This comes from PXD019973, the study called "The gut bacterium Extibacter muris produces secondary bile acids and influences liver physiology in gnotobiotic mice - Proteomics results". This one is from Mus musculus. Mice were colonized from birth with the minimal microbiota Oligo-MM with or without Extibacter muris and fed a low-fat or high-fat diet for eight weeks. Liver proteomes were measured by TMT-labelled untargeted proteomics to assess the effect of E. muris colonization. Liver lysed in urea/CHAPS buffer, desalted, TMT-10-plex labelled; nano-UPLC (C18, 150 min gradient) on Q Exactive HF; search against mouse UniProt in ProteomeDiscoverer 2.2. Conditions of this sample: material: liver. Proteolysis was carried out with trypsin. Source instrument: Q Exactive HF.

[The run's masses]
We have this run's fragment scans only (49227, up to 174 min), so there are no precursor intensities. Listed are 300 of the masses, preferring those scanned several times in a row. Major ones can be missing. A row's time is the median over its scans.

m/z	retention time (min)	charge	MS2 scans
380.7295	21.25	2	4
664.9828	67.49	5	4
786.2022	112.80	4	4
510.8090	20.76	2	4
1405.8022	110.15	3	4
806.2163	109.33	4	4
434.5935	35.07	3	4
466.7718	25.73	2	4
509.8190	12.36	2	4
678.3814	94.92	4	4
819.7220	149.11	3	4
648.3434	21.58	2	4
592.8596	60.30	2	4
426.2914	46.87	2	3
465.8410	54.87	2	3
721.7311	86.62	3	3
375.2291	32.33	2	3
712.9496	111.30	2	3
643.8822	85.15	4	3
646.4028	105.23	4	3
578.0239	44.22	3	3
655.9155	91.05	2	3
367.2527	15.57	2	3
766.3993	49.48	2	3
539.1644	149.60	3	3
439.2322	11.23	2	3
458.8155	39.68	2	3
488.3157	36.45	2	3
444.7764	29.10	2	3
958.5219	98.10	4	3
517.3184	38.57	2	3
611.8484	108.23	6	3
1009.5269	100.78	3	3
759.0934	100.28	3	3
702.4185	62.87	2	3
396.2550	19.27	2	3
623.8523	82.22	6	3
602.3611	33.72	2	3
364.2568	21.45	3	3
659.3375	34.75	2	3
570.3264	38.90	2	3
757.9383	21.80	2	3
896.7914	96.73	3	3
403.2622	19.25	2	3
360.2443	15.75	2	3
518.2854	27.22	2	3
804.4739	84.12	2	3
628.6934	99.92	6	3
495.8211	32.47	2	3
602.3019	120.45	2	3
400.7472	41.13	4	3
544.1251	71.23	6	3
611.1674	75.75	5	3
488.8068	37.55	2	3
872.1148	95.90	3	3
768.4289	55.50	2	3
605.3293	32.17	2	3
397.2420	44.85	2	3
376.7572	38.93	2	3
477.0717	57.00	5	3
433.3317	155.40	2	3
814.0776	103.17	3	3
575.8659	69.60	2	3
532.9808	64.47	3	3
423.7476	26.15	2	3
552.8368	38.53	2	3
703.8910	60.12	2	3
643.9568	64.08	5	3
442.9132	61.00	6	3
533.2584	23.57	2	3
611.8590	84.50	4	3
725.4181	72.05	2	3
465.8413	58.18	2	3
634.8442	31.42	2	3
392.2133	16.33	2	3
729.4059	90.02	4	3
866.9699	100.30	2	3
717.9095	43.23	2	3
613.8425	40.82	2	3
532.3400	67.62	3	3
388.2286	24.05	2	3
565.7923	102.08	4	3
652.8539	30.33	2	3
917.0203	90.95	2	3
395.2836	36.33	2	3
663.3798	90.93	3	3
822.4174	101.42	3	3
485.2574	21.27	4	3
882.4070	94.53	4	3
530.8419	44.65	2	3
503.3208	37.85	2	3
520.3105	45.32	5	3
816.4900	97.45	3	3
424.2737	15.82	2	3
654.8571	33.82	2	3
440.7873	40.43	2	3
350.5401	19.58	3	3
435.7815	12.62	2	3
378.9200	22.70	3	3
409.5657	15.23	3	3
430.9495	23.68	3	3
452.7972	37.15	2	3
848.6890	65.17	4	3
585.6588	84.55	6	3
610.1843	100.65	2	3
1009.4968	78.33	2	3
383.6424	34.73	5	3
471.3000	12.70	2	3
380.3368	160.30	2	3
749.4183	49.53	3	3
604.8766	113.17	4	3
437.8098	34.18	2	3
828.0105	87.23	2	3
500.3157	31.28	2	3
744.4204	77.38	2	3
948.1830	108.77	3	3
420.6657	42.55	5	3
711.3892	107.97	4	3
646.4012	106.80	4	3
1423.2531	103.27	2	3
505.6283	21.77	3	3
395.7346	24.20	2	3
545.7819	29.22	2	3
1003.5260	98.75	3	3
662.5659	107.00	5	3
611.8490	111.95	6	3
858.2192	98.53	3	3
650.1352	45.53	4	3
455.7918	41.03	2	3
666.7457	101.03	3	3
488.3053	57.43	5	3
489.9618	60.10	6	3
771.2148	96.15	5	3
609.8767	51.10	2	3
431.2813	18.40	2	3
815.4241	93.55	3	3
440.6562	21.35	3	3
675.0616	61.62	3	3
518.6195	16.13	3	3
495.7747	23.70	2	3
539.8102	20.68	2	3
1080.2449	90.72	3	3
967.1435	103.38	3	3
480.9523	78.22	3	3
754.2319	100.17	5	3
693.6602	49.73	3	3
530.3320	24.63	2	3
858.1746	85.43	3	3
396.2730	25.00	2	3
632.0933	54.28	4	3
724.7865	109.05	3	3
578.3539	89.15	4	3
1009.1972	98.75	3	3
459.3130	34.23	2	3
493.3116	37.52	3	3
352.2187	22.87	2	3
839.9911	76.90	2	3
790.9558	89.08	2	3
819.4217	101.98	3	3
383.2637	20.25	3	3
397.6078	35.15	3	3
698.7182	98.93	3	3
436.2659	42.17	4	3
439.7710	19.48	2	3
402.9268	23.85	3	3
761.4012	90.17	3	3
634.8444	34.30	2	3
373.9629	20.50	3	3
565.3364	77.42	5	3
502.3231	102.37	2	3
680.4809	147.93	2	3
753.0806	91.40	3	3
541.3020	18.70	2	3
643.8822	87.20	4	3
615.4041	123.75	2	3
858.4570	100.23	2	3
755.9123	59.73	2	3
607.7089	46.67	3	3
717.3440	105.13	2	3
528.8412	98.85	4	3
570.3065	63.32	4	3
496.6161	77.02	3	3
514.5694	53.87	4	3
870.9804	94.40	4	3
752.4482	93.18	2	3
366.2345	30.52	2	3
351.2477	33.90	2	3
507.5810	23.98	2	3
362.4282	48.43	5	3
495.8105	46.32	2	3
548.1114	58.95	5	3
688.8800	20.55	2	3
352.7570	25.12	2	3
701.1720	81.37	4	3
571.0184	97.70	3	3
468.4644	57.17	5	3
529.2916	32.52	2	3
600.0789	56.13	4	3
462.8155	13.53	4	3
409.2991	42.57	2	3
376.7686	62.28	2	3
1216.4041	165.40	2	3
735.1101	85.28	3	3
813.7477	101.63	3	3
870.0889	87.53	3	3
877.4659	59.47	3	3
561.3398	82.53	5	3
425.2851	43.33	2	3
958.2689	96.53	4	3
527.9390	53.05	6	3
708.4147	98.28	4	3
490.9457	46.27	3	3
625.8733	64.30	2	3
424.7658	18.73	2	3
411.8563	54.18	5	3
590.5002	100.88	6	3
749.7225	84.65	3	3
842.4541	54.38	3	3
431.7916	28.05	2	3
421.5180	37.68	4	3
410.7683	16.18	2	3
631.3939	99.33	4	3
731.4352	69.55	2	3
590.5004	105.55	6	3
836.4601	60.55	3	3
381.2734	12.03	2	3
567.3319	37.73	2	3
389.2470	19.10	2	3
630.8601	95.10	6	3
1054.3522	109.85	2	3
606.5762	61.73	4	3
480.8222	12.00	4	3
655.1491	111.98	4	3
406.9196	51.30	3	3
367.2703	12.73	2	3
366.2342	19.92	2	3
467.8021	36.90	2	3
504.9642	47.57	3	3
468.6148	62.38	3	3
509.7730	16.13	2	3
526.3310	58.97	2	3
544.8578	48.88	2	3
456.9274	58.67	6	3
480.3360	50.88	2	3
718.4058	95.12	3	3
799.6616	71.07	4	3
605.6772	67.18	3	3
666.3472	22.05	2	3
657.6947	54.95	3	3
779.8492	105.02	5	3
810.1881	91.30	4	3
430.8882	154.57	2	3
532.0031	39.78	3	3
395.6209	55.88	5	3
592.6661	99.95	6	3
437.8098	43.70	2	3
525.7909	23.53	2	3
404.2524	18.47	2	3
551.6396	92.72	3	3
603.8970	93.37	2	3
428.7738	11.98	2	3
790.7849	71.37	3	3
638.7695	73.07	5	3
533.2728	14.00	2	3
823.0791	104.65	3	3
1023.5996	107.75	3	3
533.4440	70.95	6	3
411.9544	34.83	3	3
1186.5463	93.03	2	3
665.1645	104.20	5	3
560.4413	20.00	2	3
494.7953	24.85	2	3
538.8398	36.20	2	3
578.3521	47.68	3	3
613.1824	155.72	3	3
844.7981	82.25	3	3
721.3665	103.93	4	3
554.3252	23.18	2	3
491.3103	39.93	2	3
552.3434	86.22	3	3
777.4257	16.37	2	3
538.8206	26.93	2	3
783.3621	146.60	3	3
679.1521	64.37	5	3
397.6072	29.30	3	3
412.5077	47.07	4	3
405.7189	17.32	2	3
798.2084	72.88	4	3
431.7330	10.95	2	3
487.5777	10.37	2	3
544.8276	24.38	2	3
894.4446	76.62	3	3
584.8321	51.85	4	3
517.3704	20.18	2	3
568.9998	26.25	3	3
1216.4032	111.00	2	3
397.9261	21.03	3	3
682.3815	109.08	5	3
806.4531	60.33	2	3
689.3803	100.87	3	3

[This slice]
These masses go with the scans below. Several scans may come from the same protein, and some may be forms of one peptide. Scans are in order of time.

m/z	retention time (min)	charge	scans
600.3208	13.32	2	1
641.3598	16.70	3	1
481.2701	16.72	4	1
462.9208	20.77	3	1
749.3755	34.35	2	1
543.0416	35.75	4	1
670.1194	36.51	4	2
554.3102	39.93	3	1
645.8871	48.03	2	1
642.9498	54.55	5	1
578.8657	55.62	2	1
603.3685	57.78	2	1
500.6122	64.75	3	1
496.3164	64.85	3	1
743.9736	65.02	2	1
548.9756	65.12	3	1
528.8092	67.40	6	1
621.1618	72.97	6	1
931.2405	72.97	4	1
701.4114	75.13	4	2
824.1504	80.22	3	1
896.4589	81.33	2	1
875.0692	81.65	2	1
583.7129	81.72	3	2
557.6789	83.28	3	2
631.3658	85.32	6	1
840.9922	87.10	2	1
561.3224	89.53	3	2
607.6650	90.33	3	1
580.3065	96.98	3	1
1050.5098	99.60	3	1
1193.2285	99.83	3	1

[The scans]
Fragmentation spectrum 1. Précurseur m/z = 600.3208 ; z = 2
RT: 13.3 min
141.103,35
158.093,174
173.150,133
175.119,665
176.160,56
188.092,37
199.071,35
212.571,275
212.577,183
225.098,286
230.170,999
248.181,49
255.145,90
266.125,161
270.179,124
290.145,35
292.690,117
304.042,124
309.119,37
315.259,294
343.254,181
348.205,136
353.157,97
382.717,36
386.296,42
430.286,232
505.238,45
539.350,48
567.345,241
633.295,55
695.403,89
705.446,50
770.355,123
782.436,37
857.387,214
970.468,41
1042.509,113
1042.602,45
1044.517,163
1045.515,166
Possible peptides:
  [TMT6plex]-ISHQSQDR - firm, 99%
Identified fragments: y1-NH3 158.093, y1 175.119, int(SH) 225.098, whole tag 230.170, int(HQ) 266.125, y2 290.145, a1 315.259, b1 343.254, b4 2+ 348.205, int(SHQ) 353.157, b5-H2O 2+ 382.717, b2 430.286, y4 505.238, a3 539.350, b3 567.345, y5 633.295, b4 695.403, y6 770.355, b5 782.436, y7 857.387

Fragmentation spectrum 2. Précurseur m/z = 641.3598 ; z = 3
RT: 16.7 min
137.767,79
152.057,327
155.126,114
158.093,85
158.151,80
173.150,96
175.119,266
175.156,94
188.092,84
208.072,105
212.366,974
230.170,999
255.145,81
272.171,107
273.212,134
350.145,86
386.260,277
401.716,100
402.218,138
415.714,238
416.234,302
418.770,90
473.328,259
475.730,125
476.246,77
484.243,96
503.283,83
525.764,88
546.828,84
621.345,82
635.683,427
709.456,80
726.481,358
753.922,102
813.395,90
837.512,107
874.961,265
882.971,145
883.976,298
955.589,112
Possible peptides:
  [TMT6plex]-ADREEHTQPK[TMT6plex]PR - firm, 99%
Identified fragments: y1-NH3 158.093, y1 175.119, whole tag 230.170, y2-NH3 255.145, y2 272.171, a1 273.212, b5 2+ 415.714, b2 416.234, b6-NH3 2+ 475.730, b6 2+ 484.243, b7-H2O 2+ 525.764, y7 2+ 546.828, p-NH3 3+ 635.683, y4-NH3 709.456, y4 726.481, y10 2+ 753.922, b5-NH3 813.395, y5-NH3 837.512, y6 955.589

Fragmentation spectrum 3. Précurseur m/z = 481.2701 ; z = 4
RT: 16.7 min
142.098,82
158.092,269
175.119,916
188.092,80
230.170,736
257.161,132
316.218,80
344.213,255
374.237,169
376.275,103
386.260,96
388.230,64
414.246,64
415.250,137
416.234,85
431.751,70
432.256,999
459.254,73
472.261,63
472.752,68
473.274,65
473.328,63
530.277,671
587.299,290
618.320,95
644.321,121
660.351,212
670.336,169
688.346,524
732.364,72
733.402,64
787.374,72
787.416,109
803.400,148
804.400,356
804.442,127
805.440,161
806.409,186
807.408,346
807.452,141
Possible peptides:
  [TMT6plex]-ADREEHTQPK[TMT6plex]PR - tentative, 60%
  something else - tentative, 40%
Identified fragments: y1-NH3 158.092, y1 175.119, whole tag 230.170, b2 416.234

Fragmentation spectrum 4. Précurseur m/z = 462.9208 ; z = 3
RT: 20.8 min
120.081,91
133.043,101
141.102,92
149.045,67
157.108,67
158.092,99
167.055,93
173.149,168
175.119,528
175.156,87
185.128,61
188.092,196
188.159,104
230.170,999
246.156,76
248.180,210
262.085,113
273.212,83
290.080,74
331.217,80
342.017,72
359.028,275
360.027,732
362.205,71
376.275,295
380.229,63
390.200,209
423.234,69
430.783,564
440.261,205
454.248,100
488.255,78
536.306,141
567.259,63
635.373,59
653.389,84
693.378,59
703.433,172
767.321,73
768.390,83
Possible peptides:
  [TMT6plex]-C[Carbamidomethyl]VSTGGRPPAR - firm, 99%
Identified fragments: immonium C(cam) 133.043, y1-H2O 157.108, y1-NH3 158.092, y1 175.119, whole tag 230.170, y2 246.156, a1 362.205, b1 390.200, y4-NH3 423.234, y4 440.261, y6 653.389, y7-NH3 693.378

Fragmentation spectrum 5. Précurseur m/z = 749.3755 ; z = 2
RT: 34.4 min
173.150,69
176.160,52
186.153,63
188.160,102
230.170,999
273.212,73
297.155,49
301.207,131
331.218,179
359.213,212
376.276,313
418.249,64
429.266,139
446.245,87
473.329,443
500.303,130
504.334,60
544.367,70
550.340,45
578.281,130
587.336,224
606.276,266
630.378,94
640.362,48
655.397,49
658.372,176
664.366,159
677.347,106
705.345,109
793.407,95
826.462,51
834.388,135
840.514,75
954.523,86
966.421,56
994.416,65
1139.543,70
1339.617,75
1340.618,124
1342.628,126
Possible peptides:
  [TMT6plex]-ESC[Carbamidomethyl]VEC[Carbamidomethyl]QK[TMT6plex] - firm, 99%
Identified fragments: whole tag 230.170, a1 331.218, b1 359.213, y1 376.276, a2 418.249, b2 446.245, y2 504.334, a3 578.281, b3 606.276, y3 664.366, a4 677.347, b4 705.345, y4 793.407, b5 834.388, a6 966.421, b6 994.416, y7 1139.543
Probably mixed in: [TMT6plex]-AQASAPAQAPK[TMT6plex], charge 2, m/z 749.44; its peaks: b2 429.266, y2 473.329, b3 500.303, y3 544.367, b4 587.336, b5 658.372, b7 826.462, y6 840.514, b8 954.523

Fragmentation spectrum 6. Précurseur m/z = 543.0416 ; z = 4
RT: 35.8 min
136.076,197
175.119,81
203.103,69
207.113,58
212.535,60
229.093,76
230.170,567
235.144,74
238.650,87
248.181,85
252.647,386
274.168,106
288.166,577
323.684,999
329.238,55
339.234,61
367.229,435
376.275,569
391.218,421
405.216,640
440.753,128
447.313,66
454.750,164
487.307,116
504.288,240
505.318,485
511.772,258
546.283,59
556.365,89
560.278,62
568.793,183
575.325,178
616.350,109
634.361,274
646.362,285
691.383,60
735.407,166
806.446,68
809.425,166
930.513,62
Possible peptides:
  [TMT6plex]-HHAAYVNNLNATEEK[TMT6plex] - firm, 99%
Identified fragments: immonium Y 136.076, int(NN) 229.093, whole tag 230.170, b2 2+ 252.647, b3 2+ 288.166, b4 2+ 323.684, a1 339.234, b1 367.229, y1 376.275, b5 2+ 405.216, b6 2+ 454.750, y2-H2O 487.307, b2 504.288, y2 505.318, b7 2+ 511.772, b8-NH3 2+ 560.278, b8 2+ 568.793, b3 575.325, y3-H2O 616.350, y3 634.361, b4 646.362, y4 735.407, y5 806.446, b5 809.425

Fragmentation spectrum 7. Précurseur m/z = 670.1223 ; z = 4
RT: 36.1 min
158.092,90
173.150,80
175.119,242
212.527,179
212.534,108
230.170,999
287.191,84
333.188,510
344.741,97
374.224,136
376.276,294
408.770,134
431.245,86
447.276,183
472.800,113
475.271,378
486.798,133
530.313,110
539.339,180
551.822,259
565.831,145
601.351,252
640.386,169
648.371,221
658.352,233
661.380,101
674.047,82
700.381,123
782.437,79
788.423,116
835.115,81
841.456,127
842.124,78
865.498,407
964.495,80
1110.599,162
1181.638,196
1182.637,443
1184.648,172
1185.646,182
Possible peptides:
  [TMT6plex]-EK[TMT6plex]QQSAAASTDSK[TMT6plex]PIDASR - good, 90%
Identified fragments: y1-NH3 158.092, y1 175.119, whole tag 230.170, y3 333.188, b4 2+ 486.798, b5 2+ 530.313, y8 2+ 551.822, b6 2+ 565.831, b7 2+ 601.351, y6 658.352, b13 3+ 674.047, b16 3+ 782.437, b11 2+ 788.423

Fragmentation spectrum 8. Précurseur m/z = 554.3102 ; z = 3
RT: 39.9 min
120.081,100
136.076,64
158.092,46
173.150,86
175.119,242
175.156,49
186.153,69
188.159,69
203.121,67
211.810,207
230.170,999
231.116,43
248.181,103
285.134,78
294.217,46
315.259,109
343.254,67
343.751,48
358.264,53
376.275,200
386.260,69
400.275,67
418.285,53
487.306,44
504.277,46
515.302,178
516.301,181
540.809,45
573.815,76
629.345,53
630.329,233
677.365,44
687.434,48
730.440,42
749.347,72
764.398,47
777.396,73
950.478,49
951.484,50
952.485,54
Possible peptides:
  [TMT6plex]-LGN[Deamidated]DFHTNK[TMT6plex]R - firm, 99%
Identified fragments: immonium F 120.081, y1-NH3 158.092, y1 175.119, whole tag 230.170, a1 315.259, b1 343.254, b2 400.275, a3 487.306, b3 515.302, y6 2+ 516.301, y7 2+ 573.815, b4 630.329, y4-NH3 730.440, b5 777.396

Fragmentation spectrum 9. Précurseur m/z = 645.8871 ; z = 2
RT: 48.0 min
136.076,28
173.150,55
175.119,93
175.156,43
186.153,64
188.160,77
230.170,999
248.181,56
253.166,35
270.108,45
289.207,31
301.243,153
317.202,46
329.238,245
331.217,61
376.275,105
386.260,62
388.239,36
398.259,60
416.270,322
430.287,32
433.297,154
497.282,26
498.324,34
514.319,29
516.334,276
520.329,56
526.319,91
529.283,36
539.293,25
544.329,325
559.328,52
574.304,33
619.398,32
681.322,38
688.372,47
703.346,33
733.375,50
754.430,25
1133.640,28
Possible peptides:
  [TMT6plex]-TVEELNK[TMT6plex] - good, 90%
Identified fragments: whole tag 230.170, b1 331.217, y1 376.275, b2 430.287, b3 559.328, b4 688.372

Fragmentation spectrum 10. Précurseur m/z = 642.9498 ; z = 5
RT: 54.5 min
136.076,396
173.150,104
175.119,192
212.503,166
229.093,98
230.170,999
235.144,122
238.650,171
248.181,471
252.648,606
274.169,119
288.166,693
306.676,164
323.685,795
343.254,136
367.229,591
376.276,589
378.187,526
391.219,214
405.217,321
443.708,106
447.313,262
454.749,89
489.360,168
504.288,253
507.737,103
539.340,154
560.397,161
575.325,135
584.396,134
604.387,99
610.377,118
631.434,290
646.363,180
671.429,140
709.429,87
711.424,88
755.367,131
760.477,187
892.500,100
Relative to scan 6, the neutral mass is about 1041.58 Da heavier. The peaks in common include that scan's b2 2+, b3, b3 2+, b4, b4 2+, b5 2+, b6 2+ and y1.
Possible peptides:
  [TMT6plex]-HHAAYVNNLNATEEK[TMT6plex]YHEALAK[TMT6plex] - firm, 99%
Identified fragments: immonium Y 136.076, int(NN) 229.093, whole tag 230.170, b2 2+ 252.648, b3 2+ 288.166, b4 2+ 323.685, b1 367.229, y1 376.276, b5 2+ 405.217, y2 447.313, b6 2+ 454.749, b2 504.288, y3 560.397, b3 575.325, y4 631.434, b4 646.363, y8 2+ 709.429, y5 760.477

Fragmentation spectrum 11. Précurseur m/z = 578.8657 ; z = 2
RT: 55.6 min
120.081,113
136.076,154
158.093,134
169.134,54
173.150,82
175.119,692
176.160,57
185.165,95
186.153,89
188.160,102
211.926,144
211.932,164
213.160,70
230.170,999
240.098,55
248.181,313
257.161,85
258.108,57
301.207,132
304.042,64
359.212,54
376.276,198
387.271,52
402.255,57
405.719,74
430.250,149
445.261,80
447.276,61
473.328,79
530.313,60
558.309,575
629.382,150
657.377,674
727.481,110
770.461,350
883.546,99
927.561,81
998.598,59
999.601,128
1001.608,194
Possible peptides:
  [TMT6plex]-AEQVILVR - firm, 99%
Identified fragments: y1-NH3 158.093, y1 175.119, int(VI-CO) 185.165, int(VI) 213.160, whole tag 230.170, int(EQ-H2O) 240.098, y2-NH3 257.161, int(EQ) 258.108, b1 301.207, y3 387.271, a2 402.255, b2 430.250, a3 530.313, b3 558.309, a4 629.382, b4 657.377, y6 727.481, b5 770.461, b6 883.546

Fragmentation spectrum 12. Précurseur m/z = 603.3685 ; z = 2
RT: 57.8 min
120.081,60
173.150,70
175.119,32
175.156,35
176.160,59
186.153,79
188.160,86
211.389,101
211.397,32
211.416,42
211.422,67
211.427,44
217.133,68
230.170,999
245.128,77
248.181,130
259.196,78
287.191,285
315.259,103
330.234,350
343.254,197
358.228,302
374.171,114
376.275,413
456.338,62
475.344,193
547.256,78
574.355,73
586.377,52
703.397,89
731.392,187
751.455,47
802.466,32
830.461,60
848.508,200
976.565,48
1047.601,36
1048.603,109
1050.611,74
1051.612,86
Possible peptides:
  [TMT6plex]-GAPFEVK[TMT6plex] - firm, 99%
Identified fragments: immonium F 120.081, int(PF-CO) 217.133, whole tag 230.170, int(PF) 245.128, a1 259.196, b1 287.191, a2 330.234, b2 358.228, int(PFE) 374.171, y1 376.275, y2 475.344, y3-H2O 586.377, a5 703.397, b5 731.392, y4 751.455, a6 802.466, b6 830.461, y5 848.508

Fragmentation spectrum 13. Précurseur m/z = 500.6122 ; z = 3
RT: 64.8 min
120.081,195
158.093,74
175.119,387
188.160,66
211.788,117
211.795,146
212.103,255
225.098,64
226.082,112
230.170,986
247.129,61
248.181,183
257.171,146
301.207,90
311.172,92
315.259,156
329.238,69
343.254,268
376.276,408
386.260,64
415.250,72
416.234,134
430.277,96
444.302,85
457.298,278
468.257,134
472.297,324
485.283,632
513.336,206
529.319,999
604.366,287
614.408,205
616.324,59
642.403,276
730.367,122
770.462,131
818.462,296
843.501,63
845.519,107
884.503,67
Possible peptides:
  [TMT6plex]-IEGIQNMPNVR - firm, 99%
Identified fragments: y1-NH3 158.093, y1 175.119, int(PN) 212.103, whole tag 230.170, int(PNV) 311.172, a1 315.259, b1 343.254, a2 444.302, y4-NH3 468.257, b2 472.297, y4 485.283, b3 529.319, a4 614.408, y5 616.324, b4 642.403, y6 730.367, b5 770.462, b6 884.503

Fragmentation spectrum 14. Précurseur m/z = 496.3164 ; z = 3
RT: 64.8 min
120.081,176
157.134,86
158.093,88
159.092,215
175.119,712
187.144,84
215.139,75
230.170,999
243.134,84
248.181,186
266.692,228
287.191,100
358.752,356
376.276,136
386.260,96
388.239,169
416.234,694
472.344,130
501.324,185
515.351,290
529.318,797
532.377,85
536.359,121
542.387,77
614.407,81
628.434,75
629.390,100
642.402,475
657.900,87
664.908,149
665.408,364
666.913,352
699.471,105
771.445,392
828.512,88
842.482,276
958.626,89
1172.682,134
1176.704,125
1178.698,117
Possible peptides:
  [TMT6plex]-GELLEAIK[TMT6plex]R - firm, 99%
Identified fragments: y1-NH3 158.093, y1 175.119, int(EL-CO) 215.139, whole tag 230.170, int(EL) 243.134, y2 2+ 266.692, b1 287.191, y4 2+ 358.752, a2 388.239, b2 416.234, a3 501.324, y2-NH3 515.351, b3 529.318, y2 532.377, y7 2+ 536.359, int(AIK[TMT6plex]) 542.387, a4 614.407, y3-NH3 628.434, b4 642.402, y4-NH3 699.471, b5 771.445, y5-NH3 828.512, b6 842.482, y6 958.626

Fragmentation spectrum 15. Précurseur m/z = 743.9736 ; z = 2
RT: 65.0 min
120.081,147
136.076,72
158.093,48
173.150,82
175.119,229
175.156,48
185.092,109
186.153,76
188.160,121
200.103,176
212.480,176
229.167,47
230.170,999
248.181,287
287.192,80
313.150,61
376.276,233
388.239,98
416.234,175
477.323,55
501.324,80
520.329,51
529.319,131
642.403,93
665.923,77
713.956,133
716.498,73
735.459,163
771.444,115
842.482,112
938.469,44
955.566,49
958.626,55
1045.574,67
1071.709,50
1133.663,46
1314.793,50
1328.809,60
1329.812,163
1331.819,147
Same neutral mass as scan 14, in a different charge state and at about the same time. The peaks in common include scan 14's b1, b2, b3, b4, b5, b6, y1 and y6.
Possible peptides:
  [TMT6plex]-GELLEAIK[TMT6plex]R - firm, 99%
Identified fragments: y1-NH3 158.093, y1 175.119, whole tag 230.170, b1 287.192, a2 388.239, b2 416.234, a3 501.324, b3 529.319, b4 642.403, y4 716.498, p-NH3 2+ 735.459, b5 771.444, b6 842.482, b7 955.566, y6 958.626, y7 1071.709

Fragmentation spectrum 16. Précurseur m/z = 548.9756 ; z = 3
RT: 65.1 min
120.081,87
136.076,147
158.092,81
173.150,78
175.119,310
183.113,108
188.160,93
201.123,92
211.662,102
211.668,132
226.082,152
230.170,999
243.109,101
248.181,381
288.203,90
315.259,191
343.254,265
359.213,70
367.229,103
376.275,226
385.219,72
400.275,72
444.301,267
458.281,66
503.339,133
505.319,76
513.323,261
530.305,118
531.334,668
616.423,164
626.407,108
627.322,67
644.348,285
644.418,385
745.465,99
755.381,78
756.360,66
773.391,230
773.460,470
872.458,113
Possible peptides:
  [TMT6plex]-ITSLEVENQNLR - firm, 99%
Identified fragments: y1-NH3 158.092, y1 175.119, int(SL-H2O) 183.113, int(SL) 201.123, whole tag 230.170, int(NQ) 243.109, y2 288.203, a1 315.259, b1 343.254, y3-NH3 385.219, b2 444.301, a3 503.339, b3-H2O 513.323, y4 530.305, b3 531.334, a4 616.423, b4-H2O 626.407, y5-NH3 627.322, y5 644.348, b4 644.418, a5 745.465, y6-H2O 755.381, y6-NH3 756.360, y6 773.391, b5 773.460, y7 872.458

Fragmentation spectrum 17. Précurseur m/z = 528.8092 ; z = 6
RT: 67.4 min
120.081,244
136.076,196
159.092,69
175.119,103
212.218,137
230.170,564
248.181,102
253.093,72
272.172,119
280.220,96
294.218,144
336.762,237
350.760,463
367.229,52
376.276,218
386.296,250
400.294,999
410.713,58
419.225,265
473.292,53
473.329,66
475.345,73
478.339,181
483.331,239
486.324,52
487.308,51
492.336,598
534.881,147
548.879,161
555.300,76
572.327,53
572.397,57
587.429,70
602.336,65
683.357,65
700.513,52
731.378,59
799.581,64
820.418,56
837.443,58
Possible peptides:
  [TMT6plex]-K[TMT6plex]LVPSLLEDK[TMT6plex]EYLDHQSGRPR - good, 90%
Identified fragments: immonium Y 136.076, y1 175.119, whole tag 230.170, int(DH) 253.093, y2 272.172, b1 2+ 294.218, b2 2+ 350.760, b3 2+ 400.294, y7-NH3 2+ 410.713, y7 2+ 419.225, int(DK[TMT6plex]) 473.292, b5-H2O 2+ 483.331, int(K[TMT6plex]E) 487.308, b5 2+ 492.336, b6 2+ 548.879, y5-NH3 555.300, y5 572.327, b1 587.429, int(EDK[TMT6plex]) 602.336, y6-NH3 683.357, b2 700.513, int(EDK[TMT6plex]E) 731.378, b3 799.581, y7-NH3 820.418, y7 837.443

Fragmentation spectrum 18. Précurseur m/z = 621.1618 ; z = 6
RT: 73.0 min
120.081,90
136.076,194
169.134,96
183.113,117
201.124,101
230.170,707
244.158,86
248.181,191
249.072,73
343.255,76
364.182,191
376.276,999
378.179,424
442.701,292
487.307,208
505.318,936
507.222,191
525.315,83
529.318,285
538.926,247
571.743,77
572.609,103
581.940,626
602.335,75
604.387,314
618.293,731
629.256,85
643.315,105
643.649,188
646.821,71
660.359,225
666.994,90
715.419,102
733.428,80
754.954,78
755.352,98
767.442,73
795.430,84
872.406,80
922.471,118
Possible peptides:
  [TMT6plex]-ESGDHEEEDK[TMT6plex]EIAALEGERPLPVEVEK[TMT6plex] - firm, 99%
Identified fragments: whole tag 230.170, y2-H2O 2+ 244.158, y1 376.276, b5 2+ 378.179, b6 2+ 442.701, y2-H2O 487.307, y2 505.318, b7 2+ 507.222, b10 3+ 538.926, b8 2+ 571.743, b11 3+ 581.940, int(EDK[TMT6plex]) 602.335, y3 604.387, b4 618.293, b9 2+ 629.256, b13 3+ 643.315, b13 3+ iso1 643.649, b14 3+ 666.994, y4-H2O 715.419, y4 733.428, b5 755.352, b11 2+ 872.406

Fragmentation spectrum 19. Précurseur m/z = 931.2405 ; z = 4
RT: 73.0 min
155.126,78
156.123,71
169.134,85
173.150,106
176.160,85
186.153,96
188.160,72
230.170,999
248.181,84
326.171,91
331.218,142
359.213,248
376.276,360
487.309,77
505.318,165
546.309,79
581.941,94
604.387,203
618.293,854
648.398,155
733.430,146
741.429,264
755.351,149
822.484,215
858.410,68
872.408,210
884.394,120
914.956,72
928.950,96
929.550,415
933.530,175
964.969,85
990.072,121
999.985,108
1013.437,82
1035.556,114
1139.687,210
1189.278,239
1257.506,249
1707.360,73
Same neutral mass as scan 18, at another charge and at about the same time. Shared peaks include scan 18's b4, b5, b11 2+, b11 3+, y1, y2, y3 and y4.
Possible peptides:
  [TMT6plex]-ESGDHEEEDK[TMT6plex]EIAALEGERPLPVEVEK[TMT6plex] - firm, 99%
Identified fragments: whole tag 230.170, int(PVE) 326.171, a1 331.218, b1 359.213, y1 376.276, y2-H2O 487.309, y2 505.318, b11 3+ 581.941, y3 604.387, b4 618.293, y9 2+ 648.398, y4 733.430, y11 2+ 741.429, b5 755.351, y18 3+ 822.484, b11 2+ 872.408, b6 884.394, b12 2+ 928.950, y6 929.550, y15 2+ 933.530, y16 2+ 990.072, b14 2+ 999.985, b7 1013.437, y23 3+ 1035.556, y8 1139.687, b9 1257.506

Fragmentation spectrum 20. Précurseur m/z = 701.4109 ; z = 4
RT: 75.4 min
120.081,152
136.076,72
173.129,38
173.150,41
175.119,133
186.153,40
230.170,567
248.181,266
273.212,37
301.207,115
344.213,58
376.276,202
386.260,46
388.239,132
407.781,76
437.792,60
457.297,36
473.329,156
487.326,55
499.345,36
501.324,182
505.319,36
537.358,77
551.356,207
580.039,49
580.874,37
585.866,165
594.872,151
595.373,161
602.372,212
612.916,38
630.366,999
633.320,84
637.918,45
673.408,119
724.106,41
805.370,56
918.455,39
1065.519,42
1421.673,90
Possible peptides:
  [TMT6plex]-NLK[TMT6plex]PIK[TMT6plex]PMQFLGDEETVR - firm, 99%
Identified fragments: immonium F 120.081, y1 175.119, whole tag 230.170, b1 344.213, b3 2+ 407.781, b2 457.297, b8 3+ 537.358, b9 3+ 580.039, y5 633.320, b13 3+ 724.106, y7 805.370, y8 918.455, y9 1065.519, y12 1421.673

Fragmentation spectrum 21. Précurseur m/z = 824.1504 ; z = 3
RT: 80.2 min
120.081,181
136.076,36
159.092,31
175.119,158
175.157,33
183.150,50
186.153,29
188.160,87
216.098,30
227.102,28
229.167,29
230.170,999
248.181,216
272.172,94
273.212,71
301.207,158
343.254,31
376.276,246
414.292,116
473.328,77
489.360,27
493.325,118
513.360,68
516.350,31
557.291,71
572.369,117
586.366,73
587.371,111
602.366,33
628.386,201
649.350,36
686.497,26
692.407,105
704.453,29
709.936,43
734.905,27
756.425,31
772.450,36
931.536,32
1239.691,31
Possible peptides:
  [TMT6plex]-ALVDK[TMT6plex]WPDFNTVVVRPR - firm, 99%
Identified fragments: immonium F 120.081, immonium W 159.092, y1 175.119, whole tag 230.170, y2 272.172, a1 273.212, b1 301.207, b2 414.292, b5 2+ 493.325, b3 513.360, b6 2+ 586.366, b4 628.386, b8 2+ 692.407, int(DK[TMT6plex]WP) 756.425

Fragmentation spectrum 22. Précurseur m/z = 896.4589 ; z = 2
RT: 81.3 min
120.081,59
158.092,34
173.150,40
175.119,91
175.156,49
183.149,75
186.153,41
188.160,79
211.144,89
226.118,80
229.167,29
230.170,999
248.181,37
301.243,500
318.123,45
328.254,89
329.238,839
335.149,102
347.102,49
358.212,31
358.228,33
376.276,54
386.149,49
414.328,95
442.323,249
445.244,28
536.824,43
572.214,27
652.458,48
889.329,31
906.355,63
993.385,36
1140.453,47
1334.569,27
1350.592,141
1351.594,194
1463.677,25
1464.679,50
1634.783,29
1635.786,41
Possible peptides:
  [TMT6plex]-VIPLFSPQC[Carbamidomethyl]GEC[Carbamidomethyl]R - firm, 99%
Identified fragments: immonium F 120.081, y1-NH3 158.092, y1 175.119, int(IP-CO) 183.149, int(IP) 211.144, int(PQ) 226.118, whole tag 230.170, a1 301.243, y2-NH3 318.123, b1 329.238, y2 335.149, int(C[Carbamidomethyl]GE) 347.102, int(PLF) 358.212, int(PQC[Carbamidomethyl]) 386.149, a2 414.328, b2 442.323, int(PLFS) 445.244, int(PQC[Carbamidomethyl]GE) 572.214, b4 652.458, y7-NH3 889.329, y7 906.355, y8 993.385, y9 1140.453, y11 1350.592, y11 iso1 1351.594, y12 1463.677

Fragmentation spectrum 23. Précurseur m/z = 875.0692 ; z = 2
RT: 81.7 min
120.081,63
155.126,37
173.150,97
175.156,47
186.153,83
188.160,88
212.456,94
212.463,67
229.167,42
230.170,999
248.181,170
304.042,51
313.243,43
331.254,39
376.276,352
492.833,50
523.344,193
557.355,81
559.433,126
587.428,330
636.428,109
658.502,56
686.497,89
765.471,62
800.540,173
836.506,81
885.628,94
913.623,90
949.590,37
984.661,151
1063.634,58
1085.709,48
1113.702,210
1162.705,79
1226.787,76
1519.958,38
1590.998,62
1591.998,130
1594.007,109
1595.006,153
Possible peptides:
  [TMT6plex]-K[TMT6plex]VNLAELFK[TMT6plex] - firm, 99%
Identified fragments: immonium F 120.081, whole tag 230.170, y1 376.276, b5 2+ 492.833, y2 523.344, b6 2+ 557.355, a1 559.433, b1 587.428, y3 636.428, a2 658.502, b2 686.497, y4 765.471, b3 800.540, y5 836.506, a4 885.628, b4 913.623, y6 949.590, b5 984.661, y7 1063.634, a6 1085.709, b6 1113.702, y8 1162.705, b7 1226.787

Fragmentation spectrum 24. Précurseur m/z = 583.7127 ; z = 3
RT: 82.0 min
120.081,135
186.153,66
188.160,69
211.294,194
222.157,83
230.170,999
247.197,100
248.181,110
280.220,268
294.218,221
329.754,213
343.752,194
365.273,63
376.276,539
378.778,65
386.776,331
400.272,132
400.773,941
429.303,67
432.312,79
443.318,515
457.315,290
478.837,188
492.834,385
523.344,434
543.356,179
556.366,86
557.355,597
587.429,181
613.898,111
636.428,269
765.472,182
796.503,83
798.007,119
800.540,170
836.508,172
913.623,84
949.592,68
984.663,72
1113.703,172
Same neutral mass as scan 23, at another charge and at about the same time. Shared peaks include scan 23's b6, b6 2+, y1, y2, y3, y4, y5 and y6.
Possible peptides:
  [TMT6plex]-K[TMT6plex]VNLAELFK[TMT6plex] - firm, 99%
Identified fragments: immonium F 120.081, whole tag 230.170, b1 2+ 294.218, b2 2+ 343.752, y1 376.276, b3 2+ 400.773, b4 2+ 457.315, b5 2+ 492.834, y2 523.344, b6 2+ 557.355, b1 587.429, b7 2+ 613.898, y3 636.428, y4 765.472, b3 800.540, y5 836.508, b4 913.623, y6 949.592, b5 984.663, b6 1113.703

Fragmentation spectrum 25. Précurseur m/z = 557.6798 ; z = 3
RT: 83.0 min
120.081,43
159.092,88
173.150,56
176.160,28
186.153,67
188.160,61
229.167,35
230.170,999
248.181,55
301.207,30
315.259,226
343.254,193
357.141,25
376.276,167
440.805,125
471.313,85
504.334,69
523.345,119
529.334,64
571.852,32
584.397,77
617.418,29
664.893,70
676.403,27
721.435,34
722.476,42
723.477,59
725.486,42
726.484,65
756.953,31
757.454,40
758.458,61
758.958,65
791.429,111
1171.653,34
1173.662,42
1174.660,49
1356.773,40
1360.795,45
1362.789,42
Possible peptides:
  [TMT6plex]-IWFDK[TMT6plex]FK[TMT6plex] - firm, 99%
Identified fragments: immonium F 120.081, immonium W 159.092, whole tag 230.170, a1 315.259, b1 343.254, y1 376.276, y3 2+ 440.805, y2 523.345, b2 529.334, y5 2+ 571.852, y6 2+ 664.893, b3 676.403, b4 791.429

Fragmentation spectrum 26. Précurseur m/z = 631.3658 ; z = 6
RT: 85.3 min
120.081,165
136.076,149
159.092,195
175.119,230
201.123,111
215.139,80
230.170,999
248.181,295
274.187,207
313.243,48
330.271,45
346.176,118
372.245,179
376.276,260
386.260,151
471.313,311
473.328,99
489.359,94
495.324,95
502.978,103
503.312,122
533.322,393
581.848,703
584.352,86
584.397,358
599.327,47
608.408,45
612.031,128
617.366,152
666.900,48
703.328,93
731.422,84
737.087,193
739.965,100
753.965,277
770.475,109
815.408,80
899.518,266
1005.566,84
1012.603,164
Possible peptides:
  [TMT6plex]-AAVLWELHK[TMT6plex]PFTIEDIEVAPPK[TMT6plex]AHEVR - firm, 99%
Identified fragments: immonium F 120.081, immonium W 159.092, y1 175.119, int(TI) 215.139, whole tag 230.170, y2 274.187, int(PFT) 346.176, b2 372.245, b3 471.313, int(HK[TMT6plex]) 495.324, b9 3+ 502.978, b9 3+ iso1 503.312, y7 2+ 533.322, y8 2+ 581.848, b11 3+ 584.352, b4 584.397, int(LHK[TMT6plex]) 608.408, y9 2+ 617.366, y10 2+ 666.900, int(PFTIED) 703.328, y11 2+ 731.422, b15 3+ 737.087, b9 2+ 753.965, b5 770.475, b6 899.518, b7 1012.603

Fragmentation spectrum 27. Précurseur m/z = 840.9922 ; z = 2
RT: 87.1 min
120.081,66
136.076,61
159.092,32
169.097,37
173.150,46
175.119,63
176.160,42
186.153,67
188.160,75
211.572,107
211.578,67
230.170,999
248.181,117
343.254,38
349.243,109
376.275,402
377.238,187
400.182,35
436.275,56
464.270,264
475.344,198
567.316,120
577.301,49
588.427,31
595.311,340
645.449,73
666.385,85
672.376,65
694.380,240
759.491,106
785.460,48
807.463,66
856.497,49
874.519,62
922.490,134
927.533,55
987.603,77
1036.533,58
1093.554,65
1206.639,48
Possible peptides:
  [TMT6plex]-FSMVIDNGIVK[TMT6plex] - firm, 99%
Identified fragments: immonium F 120.081, whole tag 230.170, a1 349.243, y1 376.275, b1 377.238, int(IDNG) 400.182, a2 436.275, b2 464.270, y2 475.344, a3 567.316, b3-H2O 577.301, y3 588.427, b3 595.311, y4 645.449, a4 666.385, b4 694.380, y5 759.491, b5 807.463, y6 874.519, b6 922.490, y7 987.603, b7 1036.533, b8 1093.554, b9 1206.639

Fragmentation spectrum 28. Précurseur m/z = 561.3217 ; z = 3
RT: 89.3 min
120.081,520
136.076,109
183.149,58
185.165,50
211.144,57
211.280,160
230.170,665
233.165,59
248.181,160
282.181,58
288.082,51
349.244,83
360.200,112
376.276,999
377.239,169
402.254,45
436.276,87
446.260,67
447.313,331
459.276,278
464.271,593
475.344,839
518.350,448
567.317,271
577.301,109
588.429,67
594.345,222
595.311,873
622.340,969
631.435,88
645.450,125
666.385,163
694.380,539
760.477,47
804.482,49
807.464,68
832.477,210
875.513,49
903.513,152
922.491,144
Compared with scan 27, this peptide measures about 0.97 Da heavier. Shared peaks include scan 27's b3, b4, b5, b6, y1, y2, y3 and y4. Shifted by that mass: that scan's y5 to 760.477.
Possible peptides:
  [TMT6plex]-FSMVIDN[Deamidated]GIVK[TMT6plex] - firm, 99%
Identified fragments: immonium F 120.081, whole tag 230.170, int(DN[Deamidated]G) 288.082, a1 349.244, y1 376.276, b1 377.239, a2 436.276, b2-H2O 446.260, b2 464.271, y2 475.344, a3 567.317, b3-H2O 577.301, y3 588.429, b3 595.311, y4 645.450, a4 666.385, b4 694.380, y5 760.477, b5 807.464, b6 922.491

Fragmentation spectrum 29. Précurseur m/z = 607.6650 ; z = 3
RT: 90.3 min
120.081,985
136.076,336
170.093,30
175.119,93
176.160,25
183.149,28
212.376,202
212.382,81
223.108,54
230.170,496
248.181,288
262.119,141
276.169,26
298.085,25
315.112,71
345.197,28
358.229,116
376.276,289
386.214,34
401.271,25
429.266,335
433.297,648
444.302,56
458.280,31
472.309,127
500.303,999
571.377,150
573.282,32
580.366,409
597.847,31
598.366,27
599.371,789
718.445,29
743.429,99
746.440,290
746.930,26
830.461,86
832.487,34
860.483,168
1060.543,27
Possible peptides:
  [TMT6plex]-GAAAVFNMSYFGK[TMT6plex] - firm, 99%
Identified fragments: immonium F 120.081, immonium Y 136.076, whole tag 230.170, int(FN) 262.119, b2 358.229, y1 376.276, a3 401.271, b3 429.266, y2 433.297, a4 472.309, b4 500.303, a5 571.377, y3 580.366, b5 599.371, a6 718.445, y4 743.429, b6 746.440, y5 830.461, a7 832.487, b7 860.483, b9-H2O 1060.543

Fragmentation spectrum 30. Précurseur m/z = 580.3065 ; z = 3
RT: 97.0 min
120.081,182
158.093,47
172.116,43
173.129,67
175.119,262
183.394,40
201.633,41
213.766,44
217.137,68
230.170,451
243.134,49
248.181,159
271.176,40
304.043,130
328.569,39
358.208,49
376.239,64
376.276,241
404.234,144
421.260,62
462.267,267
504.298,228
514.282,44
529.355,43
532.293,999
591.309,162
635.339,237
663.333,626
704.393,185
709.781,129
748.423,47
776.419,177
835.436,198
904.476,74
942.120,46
Possible peptides:
  [TMT6plex]-SSQMLQMLESSLR - firm, 99%
Identified fragments: y1-NH3 158.093, y1 175.119, whole tag 230.170, int(LE) 243.134, y2-NH3 271.176, y3-NH3 358.208, a2 376.239, b2 404.234, y4 462.267, a3 504.298, b3-H2O 514.282, b3 532.293, y5 591.309, a4 635.339, b4 663.333, y6 704.393, a5 748.423, b5 776.419, y7 835.436, b6 904.476

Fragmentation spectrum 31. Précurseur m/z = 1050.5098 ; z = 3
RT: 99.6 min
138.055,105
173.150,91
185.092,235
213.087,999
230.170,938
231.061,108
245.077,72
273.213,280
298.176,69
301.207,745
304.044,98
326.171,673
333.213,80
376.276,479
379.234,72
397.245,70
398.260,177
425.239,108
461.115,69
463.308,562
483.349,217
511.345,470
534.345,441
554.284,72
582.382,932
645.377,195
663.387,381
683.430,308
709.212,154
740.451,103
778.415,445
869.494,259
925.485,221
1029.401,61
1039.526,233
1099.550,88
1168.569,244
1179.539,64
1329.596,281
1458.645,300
Possible peptides:
  [TMT6plex]-APLATGEDDDDEVPDLVENFDEASK[TMT6plex] - firm, 99%
Identified fragments: int(PD-CO) 185.092, int(PD) 213.087, whole tag 230.170, int(DD) 231.061, int(ED) 245.077, a1 273.213, b1 301.207, int(EVP) 326.171, y1 376.276, b2 398.260, int(VPDL) 425.239, int(DDDD) 461.115, y2 463.308, a3 483.349, b3 511.345, y3 534.345, int(PDLVE) 554.284, b4 582.382, y4-H2O 645.377, y4 663.387, b5 683.430, b6 740.451, y5 778.415, b7 869.494, y6 925.485, y7 1039.526, b9 1099.550, y8 1168.569, b11 1329.596, b12 1458.645

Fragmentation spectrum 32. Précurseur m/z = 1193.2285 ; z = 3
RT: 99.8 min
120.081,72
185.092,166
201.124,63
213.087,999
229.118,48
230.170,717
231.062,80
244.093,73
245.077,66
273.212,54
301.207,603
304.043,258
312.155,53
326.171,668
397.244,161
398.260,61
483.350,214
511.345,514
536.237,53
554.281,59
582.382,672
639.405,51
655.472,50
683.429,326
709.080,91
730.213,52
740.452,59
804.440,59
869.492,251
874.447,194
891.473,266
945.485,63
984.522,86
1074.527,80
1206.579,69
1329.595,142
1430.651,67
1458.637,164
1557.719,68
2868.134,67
Against scan 31, the neutral mass is about 428.16 Da heavier. The peaks in common include that scan's b2, b3, b4, b5, b6, b7, b11 and b12. Moved by the same mass: scan 31's y1 to 804.440 (y5 here), y2 to 891.473 (y6 here), y5 to 1206.579 (y9 here).
Possible peptides:
  [TMT6plex]-APLATGEDDDDEVPDLVENFDEASK[TMT6plex]NEAN - firm, 98%
Identified fragments: immonium F 120.081, int(PD-CO) 185.092, int(EV-CO) 201.124, int(PD) 213.087, int(EV) 229.118, whole tag 230.170, int(DD) 231.062, int(EN) 244.093, int(ED) 245.077, a1 273.212, b1 301.207, int(VPD) 312.155, int(EVP) 326.171, b2 398.260, a3 483.350, b3 511.345, int(PDLVE) 554.281, b4 582.382, b5 683.429, b6 740.452, y5 804.440, b7 869.492, y6-NH3 874.447, y6 891.473, y7-NH3 945.485, b8 984.522, y8-NH3 1074.527, y9 1206.579, b11 1329.595, a12 1430.651, b12 1458.637, b13 1557.719

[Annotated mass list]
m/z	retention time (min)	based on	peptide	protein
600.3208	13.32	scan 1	[TMT6plex]-ISHQSQDR	Phpt1
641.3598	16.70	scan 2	[TMT6plex]-ADREEHTQPK[TMT6plex]PR	Lima1
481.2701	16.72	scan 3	[TMT6plex]-ADREEHTQPK[TMT6plex]PR (uncertain)	Lima1, if the peptide is right
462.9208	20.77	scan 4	[TMT6plex]-C[Carbamidomethyl]VSTGGRPPAR	Nectin2
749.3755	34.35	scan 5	[TMT6plex]-ESC[Carbamidomethyl]VEC[Carbamidomethyl]QK[TMT6plex]	Lima1
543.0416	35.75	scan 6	[TMT6plex]-HHAAYVNNLNATEEK[TMT6plex]	Sod2
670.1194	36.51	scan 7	[TMT6plex]-EK[TMT6plex]QQSAAASTDSK[TMT6plex]PIDASR	Aimp1
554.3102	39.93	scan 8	[TMT6plex]-LGN[Deamidated]DFHTNK[TMT6plex]R	Rps17
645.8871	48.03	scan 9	[TMT6plex]-TVEELNK[TMT6plex]	Clip1
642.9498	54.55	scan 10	[TMT6plex]-HHAAYVNNLNATEEK[TMT6plex]YHEALAK[TMT6plex]	Sod2
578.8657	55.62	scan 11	[TMT6plex]-AEQVILVR	Nectin2
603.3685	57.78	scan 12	[TMT6plex]-GAPFEVK[TMT6plex]	Aimp1
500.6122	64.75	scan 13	[TMT6plex]-IEGIQNMPNVR	Sardh
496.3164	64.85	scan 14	[TMT6plex]-GELLEAIK[TMT6plex]R	Sod2
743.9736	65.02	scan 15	[TMT6plex]-GELLEAIK[TMT6plex]R	Sod2
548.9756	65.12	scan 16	[TMT6plex]-ITSLEVENQNLR	Eef1d
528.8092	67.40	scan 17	[TMT6plex]-K[TMT6plex]LVPSLLEDK[TMT6plex]EYLDHQSGRPR	Gm4952
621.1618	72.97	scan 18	[TMT6plex]-ESGDHEEEDK[TMT6plex]EIAALEGERPLPVEVEK[TMT6plex]	Hdgf
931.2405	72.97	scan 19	[TMT6plex]-ESGDHEEEDK[TMT6plex]EIAALEGERPLPVEVEK[TMT6plex]	Hdgf
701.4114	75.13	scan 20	[TMT6plex]-NLK[TMT6plex]PIK[TMT6plex]PMQFLGDEETVR	Pgam1
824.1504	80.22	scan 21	[TMT6plex]-ALVDK[TMT6plex]WPDFNTVVVRPR	Gm4952
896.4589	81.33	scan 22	[TMT6plex]-VIPLFSPQC[Carbamidomethyl]GEC[Carbamidomethyl]R	Adh1
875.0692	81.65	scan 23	[TMT6plex]-K[TMT6plex]VNLAELFK[TMT6plex]	Prdx5
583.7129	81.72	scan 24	[TMT6plex]-K[TMT6plex]VNLAELFK[TMT6plex]	Prdx5
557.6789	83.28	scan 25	[TMT6plex]-IWFDK[TMT6plex]FK[TMT6plex]	Eef1d
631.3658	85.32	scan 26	[TMT6plex]-AAVLWELHK[TMT6plex]PFTIEDIEVAPPK[TMT6plex]AHEVR	Adh1
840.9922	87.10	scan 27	[TMT6plex]-FSMVIDNGIVK[TMT6plex]	Prdx5
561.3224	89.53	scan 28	[TMT6plex]-FSMVIDN[Deamidated]GIVK[TMT6plex]	Prdx5
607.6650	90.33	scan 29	[TMT6plex]-GAAAVFNMSYFGK[TMT6plex]	Sardh
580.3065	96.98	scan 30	[TMT6plex]-SSQMLQMLESSLR	Gm4952
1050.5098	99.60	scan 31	[TMT6plex]-APLATGEDDDDEVPDLVENFDEASK[TMT6plex]	Btf3
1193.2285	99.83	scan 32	[TMT6plex]-APLATGEDDDDEVPDLVENFDEASK[TMT6plex]NEAN	Btf3

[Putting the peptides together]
- Scans 2 and 5: 2 peptides of LIM domain and actin-binding protein 1 (Lima1, Q9ERG0). These scans cover residues 118-129 and 386-393 of its 753 residues. Scan 3 may belong here too.
- Scans 4 and 11: 2 peptides of Nectin-2 (Nectin2, P32507). These scans cover residues 174-184 and 331-338 of its 530 residues.
- Scans 6, 10, 14 and 15: 3 peptides of Superoxide dismutase [Mn], mitochondrial (Sod2, P09671). These scans cover residues 54-75 and 115-123 of its 222 residues.
- Scans 7 and 12: 2 peptides of Aminoacyl tRNA synthase complex-interacting multifunctional protein 1 (Aimp1, P31230). These scans cover residues 134-152 and 288-294 of its 310 residues.
- Scans 13 and 29: 2 peptides of Sarcosine dehydrogenase, mitochondrial (Sardh, Q99LB7). These scans cover residues 302-312 and 567-579 of its 919 residues.
- Scans 16 and 25: 2 peptides of Elongation factor 1-delta (Eef1d, P57776). These scans cover residues 11-17 and 84-95 of its 281 residues.
- Scans 17, 21 and 30: 3 peptides of Glycine N-acyltransferase-like protein (Gm4952, Q5FW57). These scans cover residues 6-18, 44-60 and 141-161 of its 296 residues.
- Scans 22 and 26: 2 peptides of Alcohol dehydrogenase 1 (Adh1, P00329). These scans cover residues 12-38 and 90-102 of its 375 residues.
- Scans 23, 24, 27 and 28: 2 peptides of Peroxiredoxin-5, mitochondrial (Prdx5, P99029). These scans cover residues 71-79 and 177-187 of its 210 residues.
- Scans 31 and 32: 2 peptides of Transcription factor BTF3 (Btf3, Q64152). These scans cover residues 176-204 of its 204 residues.